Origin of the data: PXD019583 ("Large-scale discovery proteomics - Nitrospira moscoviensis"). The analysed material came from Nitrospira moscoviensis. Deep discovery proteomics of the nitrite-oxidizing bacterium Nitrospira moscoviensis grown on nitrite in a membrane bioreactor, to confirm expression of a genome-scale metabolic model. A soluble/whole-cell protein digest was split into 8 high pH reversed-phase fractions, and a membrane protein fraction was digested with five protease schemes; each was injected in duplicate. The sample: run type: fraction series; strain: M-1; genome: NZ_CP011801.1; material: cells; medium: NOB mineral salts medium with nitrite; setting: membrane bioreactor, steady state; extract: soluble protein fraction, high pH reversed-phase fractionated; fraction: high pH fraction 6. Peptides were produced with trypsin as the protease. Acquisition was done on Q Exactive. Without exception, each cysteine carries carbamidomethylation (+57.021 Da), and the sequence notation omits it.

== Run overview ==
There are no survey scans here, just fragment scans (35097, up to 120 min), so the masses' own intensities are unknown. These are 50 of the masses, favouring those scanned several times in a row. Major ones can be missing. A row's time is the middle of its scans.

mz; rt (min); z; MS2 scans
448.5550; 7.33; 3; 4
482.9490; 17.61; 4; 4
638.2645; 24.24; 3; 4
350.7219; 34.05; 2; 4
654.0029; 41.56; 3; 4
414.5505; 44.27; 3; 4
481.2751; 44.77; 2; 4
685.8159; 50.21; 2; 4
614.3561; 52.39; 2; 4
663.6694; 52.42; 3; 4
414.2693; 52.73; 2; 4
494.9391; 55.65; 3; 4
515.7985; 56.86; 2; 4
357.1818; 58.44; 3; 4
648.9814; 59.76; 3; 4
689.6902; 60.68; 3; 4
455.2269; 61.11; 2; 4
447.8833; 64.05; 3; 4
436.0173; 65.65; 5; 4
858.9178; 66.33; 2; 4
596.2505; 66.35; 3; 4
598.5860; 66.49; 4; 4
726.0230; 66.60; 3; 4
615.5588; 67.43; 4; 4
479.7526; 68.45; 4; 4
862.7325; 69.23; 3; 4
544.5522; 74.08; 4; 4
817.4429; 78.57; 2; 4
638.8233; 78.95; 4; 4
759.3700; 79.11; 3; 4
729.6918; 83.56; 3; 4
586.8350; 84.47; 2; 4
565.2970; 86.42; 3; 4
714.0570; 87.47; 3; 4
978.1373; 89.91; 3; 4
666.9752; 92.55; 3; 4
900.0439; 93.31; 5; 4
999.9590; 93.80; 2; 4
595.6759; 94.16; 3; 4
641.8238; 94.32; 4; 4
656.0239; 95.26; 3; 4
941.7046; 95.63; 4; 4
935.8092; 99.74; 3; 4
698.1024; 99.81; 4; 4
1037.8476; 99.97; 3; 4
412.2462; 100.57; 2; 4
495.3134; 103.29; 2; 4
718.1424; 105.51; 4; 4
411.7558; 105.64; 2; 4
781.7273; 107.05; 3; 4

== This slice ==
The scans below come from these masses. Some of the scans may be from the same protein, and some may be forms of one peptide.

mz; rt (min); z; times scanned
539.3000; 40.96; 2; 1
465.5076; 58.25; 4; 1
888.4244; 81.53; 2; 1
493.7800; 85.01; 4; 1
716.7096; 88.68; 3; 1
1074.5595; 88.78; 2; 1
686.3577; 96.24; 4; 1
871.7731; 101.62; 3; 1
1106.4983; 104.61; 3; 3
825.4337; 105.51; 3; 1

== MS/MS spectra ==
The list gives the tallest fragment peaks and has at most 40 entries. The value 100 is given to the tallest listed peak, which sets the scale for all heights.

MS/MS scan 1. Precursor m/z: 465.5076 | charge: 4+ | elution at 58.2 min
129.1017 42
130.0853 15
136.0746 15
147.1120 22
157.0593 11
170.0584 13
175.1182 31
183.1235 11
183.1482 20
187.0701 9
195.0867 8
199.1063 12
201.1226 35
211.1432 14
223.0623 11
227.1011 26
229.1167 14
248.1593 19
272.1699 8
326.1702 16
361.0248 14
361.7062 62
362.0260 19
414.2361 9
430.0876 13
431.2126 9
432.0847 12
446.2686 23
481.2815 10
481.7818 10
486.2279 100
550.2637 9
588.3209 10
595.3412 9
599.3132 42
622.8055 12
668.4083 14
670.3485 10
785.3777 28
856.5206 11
Putative peptide: DRVDIADIVGHHVALTK (confidence 99%)
Ion assignments:
147.11,y1
248.16,y2
668.41,y6
481.28,y9^2
595.34,y11^2
486.23,b4
599.31,b5
670.35,b6
785.38,b7
129.10,y1-H2O
130.09,y1-NH3
431.21,VGHH internal
481.78,y9^2 M+1

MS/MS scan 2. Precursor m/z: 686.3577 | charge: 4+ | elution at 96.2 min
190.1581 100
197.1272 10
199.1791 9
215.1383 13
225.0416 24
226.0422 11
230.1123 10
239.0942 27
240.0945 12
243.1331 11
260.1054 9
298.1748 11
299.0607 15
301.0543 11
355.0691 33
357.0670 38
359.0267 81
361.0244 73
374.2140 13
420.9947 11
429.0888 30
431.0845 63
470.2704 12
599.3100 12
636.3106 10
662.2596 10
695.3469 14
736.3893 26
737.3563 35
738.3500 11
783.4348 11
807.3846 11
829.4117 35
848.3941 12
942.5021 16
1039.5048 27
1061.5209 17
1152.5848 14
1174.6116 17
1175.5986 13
Putative peptide: KAGPEAFAGLEAGAPSLLDYALEHSVK at M+1 (confidence 90%)
Ion assignments:
470.27,y4
599.31,y5
783.43,y7
1061.52,y9
1174.61,y10
736.39,y13^2
829.41,b9
942.50,b10

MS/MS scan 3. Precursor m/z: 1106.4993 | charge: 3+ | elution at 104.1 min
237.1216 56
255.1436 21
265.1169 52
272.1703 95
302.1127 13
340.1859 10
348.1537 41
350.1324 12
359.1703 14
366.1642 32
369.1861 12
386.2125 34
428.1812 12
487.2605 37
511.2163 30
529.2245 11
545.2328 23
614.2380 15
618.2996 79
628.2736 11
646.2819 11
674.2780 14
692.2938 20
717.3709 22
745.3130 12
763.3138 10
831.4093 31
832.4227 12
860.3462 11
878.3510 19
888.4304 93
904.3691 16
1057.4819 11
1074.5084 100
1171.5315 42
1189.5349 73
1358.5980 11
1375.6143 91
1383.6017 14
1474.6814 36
Putative peptide: YPSAYLDKPFTQQYASHDHNVGDVM(ox)FDR (confidence 60%)
Ion assignments:
428.18,y7^2
348.15,b3
1358.60,b24-H2O^2

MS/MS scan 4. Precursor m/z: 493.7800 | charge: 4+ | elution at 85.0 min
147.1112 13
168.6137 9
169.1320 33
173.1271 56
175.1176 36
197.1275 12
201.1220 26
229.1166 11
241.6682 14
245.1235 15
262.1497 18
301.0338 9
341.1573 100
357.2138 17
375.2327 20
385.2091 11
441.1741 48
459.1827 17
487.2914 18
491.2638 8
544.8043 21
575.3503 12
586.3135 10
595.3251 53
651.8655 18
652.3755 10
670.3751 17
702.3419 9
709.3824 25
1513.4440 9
Putative peptide: VKEVVDLTDRIESLISR (confidence 99%)
Ion assignments:
175.12,y1
262.15,y2
375.23,y3
575.35,y5
487.29,y8^2
544.80,y9^2
595.33,y10^2
651.87,y11^2
709.38,y12^2
357.21,b3
670.38,b6
245.12,y2-NH3
491.26,b9-H2O^2
173.13,SL-CO internal
201.12,SL internal
229.12,EV internal

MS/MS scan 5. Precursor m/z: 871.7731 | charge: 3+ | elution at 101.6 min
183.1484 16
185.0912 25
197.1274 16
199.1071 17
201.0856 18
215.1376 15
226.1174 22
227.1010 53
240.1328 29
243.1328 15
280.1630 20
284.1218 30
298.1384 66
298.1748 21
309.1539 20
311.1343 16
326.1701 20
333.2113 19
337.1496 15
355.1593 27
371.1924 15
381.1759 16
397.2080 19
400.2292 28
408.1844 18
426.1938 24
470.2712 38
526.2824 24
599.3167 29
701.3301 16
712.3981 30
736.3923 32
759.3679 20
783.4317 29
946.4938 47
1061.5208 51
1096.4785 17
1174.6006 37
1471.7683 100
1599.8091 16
Putative peptide: AGPEAFAGLEAGAPSLLDYALEHSVK (confidence 99%)
Ion assignments:
333.21,y3
470.27,y4
599.32,y5
712.40,y6
783.43,y7
946.49,y8
1061.52,y9
1174.60,y10
1471.77,y13
736.39,y13^2
1599.81,y15
226.12,b3
355.16,b4
426.19,b5
701.33,b8
337.15,b4-H2O
408.18,b5-H2O
185.09,PS internal
199.11,PE-CO internal
201.09,EA internal
215.14,LE-CO internal
227.10,PE internal
243.13,LE internal
280.16,PSL-H2O internal
284.12,GPE internal
298.14,PEA internal
298.17,PSL internal
371.19,AGLE internal
526.28,PSLLD internal

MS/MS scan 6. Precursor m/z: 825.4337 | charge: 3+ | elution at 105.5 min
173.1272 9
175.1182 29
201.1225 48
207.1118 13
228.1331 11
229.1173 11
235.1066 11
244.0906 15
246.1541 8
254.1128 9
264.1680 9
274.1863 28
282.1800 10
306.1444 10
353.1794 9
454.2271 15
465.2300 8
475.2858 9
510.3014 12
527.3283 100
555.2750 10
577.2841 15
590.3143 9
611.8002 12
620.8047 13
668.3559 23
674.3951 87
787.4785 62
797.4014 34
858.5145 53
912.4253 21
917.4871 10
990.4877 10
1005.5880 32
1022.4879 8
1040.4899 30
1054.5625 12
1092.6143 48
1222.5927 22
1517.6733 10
Putative peptide: not identified

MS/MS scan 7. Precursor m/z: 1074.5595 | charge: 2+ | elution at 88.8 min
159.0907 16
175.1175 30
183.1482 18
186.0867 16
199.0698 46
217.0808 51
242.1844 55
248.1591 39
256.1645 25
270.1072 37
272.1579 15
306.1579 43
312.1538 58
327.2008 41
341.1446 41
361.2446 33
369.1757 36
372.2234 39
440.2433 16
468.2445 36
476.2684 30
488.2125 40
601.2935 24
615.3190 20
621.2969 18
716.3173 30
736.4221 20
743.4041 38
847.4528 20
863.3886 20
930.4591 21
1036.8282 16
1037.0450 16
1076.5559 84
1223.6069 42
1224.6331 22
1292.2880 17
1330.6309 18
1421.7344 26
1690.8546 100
Putative peptide: ESIKPGDVVFPDQFIDLTK (confidence 90%)
Ion assignments:
248.16,y2
361.24,y3
476.27,y4
736.42,y6
1076.56,y9
1690.85,y15
217.08,b2
847.45,y7-NH3
199.07,b2-H2O
312.15,b3-H2O
440.24,b4-H2O
242.18,IK internal
270.11,PGD internal
341.14,PDQ internal
369.18,PGDV internal
468.24,PGDVV internal
488.21,FPDQ internal
601.29,PDQFI internal
716.32,PDQFID internal

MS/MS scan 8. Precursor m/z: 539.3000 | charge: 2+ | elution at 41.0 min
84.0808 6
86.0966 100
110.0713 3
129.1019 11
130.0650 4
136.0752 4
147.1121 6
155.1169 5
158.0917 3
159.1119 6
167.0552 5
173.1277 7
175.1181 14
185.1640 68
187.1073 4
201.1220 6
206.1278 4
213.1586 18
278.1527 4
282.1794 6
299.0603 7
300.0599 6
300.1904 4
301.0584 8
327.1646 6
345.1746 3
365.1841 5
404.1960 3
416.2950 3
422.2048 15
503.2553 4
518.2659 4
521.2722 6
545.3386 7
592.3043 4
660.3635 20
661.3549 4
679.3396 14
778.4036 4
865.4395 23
Putative peptide: VISVSAVGSMK (confidence 99%)
Ion assignments:
147.11,y1
278.15,y2
365.18,y3
422.20,y4
521.27,y5
592.30,y6
679.34,y7
778.40,y8
865.44,y9
213.16,b2
300.19,b3
129.10,y1-H2O
404.20,y4-H2O
282.18,b3-H2O
185.16,a2
159.11,SV-CO internal
173.13,IS-CO internal
187.11,SV internal
201.12,IS internal
345.17,SVSA internal
84.08,Imm-K-NH3
86.10,Imm-L/I

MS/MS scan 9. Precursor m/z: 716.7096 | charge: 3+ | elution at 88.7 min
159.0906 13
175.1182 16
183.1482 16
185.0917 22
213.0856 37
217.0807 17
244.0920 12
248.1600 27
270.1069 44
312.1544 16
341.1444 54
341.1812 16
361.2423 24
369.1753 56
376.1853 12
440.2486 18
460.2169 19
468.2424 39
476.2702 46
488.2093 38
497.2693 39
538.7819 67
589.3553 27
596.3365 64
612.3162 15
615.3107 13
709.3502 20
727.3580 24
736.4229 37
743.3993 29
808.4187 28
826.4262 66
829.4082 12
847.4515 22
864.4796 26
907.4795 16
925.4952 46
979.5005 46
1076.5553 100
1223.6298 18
Same neutral mass as scan 7, in a different charge state and at about the same time. The peaks in common include scan 7's b2, y2, y3, y4, y6 and y9.
Putative peptide: ESIKPGDVVFPDQFIDLTK (confidence 99%)
Ion assignments:
248.16,y2
361.24,y3
476.27,y4
589.36,y5
736.42,y6
864.48,y7
979.50,y8
1076.56,y9
538.78,y9^2
1223.63,y10
612.32,y10^2
217.08,b2
727.36,b7
826.43,b8
925.50,b9
847.45,y7-NH3
312.15,b3-H2O
440.25,b4-H2O
709.35,b7-H2O
808.42,b8-H2O
907.48,b9-H2O
185.09,PD-CO internal
213.09,PD internal
244.09,DQ internal
270.11,PGD internal
341.14,PDQ internal
369.18,PGDV internal
376.19,FID internal
468.24,PGDVV internal
488.21,FPDQ internal
615.31,PGDVVF internal

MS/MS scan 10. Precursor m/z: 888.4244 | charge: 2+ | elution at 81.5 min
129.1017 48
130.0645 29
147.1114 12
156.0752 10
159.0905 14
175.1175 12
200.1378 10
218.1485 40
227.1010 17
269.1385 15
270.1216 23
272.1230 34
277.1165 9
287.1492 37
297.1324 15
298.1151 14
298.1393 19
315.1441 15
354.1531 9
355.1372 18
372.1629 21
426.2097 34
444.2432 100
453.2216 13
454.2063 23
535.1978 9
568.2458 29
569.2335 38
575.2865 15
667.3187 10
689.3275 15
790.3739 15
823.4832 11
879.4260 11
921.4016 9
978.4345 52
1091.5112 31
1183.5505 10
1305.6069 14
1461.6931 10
Putative peptide: QWGVDVIGMTNMPEAK (confidence 99%)
Ion assignments:
147.11,y1
218.15,y2
444.24,y4
575.29,y5
689.33,y6
790.37,y7
921.40,y8
978.43,y9
1091.51,y10
1305.61,y12
1461.69,y14
315.14,b2
372.16,b3
129.10,y1-H2O
200.14,y2-H2O
297.13,b2-H2O
298.12,b2-NH3
354.15,b3-H2O
355.14,b3-NH3
453.22,b4-H2O
454.21,b4-NH3
568.25,b5-H2O
569.23,b5-NH3
667.32,b6-H2O
1183.55,b11-H2O
287.15,a2
879.43,precursor-H2O^2
227.10,PE internal
272.12,GVD internal
298.14,PEA internal
159.09,Imm-W

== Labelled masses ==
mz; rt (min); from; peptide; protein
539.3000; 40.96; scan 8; VISVSAVGSMK; mtnP
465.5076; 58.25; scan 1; DRVDIADIVGHHVALTK; dnaG
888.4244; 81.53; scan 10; QWGVDVIGMTNMPEAK; mtnP
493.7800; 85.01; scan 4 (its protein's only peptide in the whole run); VKEVVDLTDRIESLISR; YjbQ family protein (A0A0K2GC28) (rests on one peptide)
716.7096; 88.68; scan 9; ESIKPGDVVFPDQFIDLTK; mtnP
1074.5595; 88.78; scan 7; ESIKPGDVVFPDQFIDLTK; mtnP
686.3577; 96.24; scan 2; KAGPEAFAGLEAGAPSLLDYALEHSVK at M+1; dnaG
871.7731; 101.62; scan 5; AGPEAFAGLEAGAPSLLDYALEHSVK; dnaG
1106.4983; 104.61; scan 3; YPSAYLDKPFTQQYASHDHNVGDVM(ox)FDR (uncertain); Glycosyltransferase 2-like domain-containing protein (A0A0K2GG16), if the peptide is right
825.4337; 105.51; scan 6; unassigned; -

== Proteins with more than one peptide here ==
- Scans 1, 2 and 5: 3 peptides of DNA primase (dnaG, A0A0K2G8I1). These scans cover residues 16-32 and 349-375 of its 606 residues.
- Scans 7, 8, 9 and 10: 3 peptides of S-methyl-5'-thioadenosine phosphorylase (mtnP, A0A0K2GHH8). These scans cover residues 89-118 and 183-198 of its 299 residues.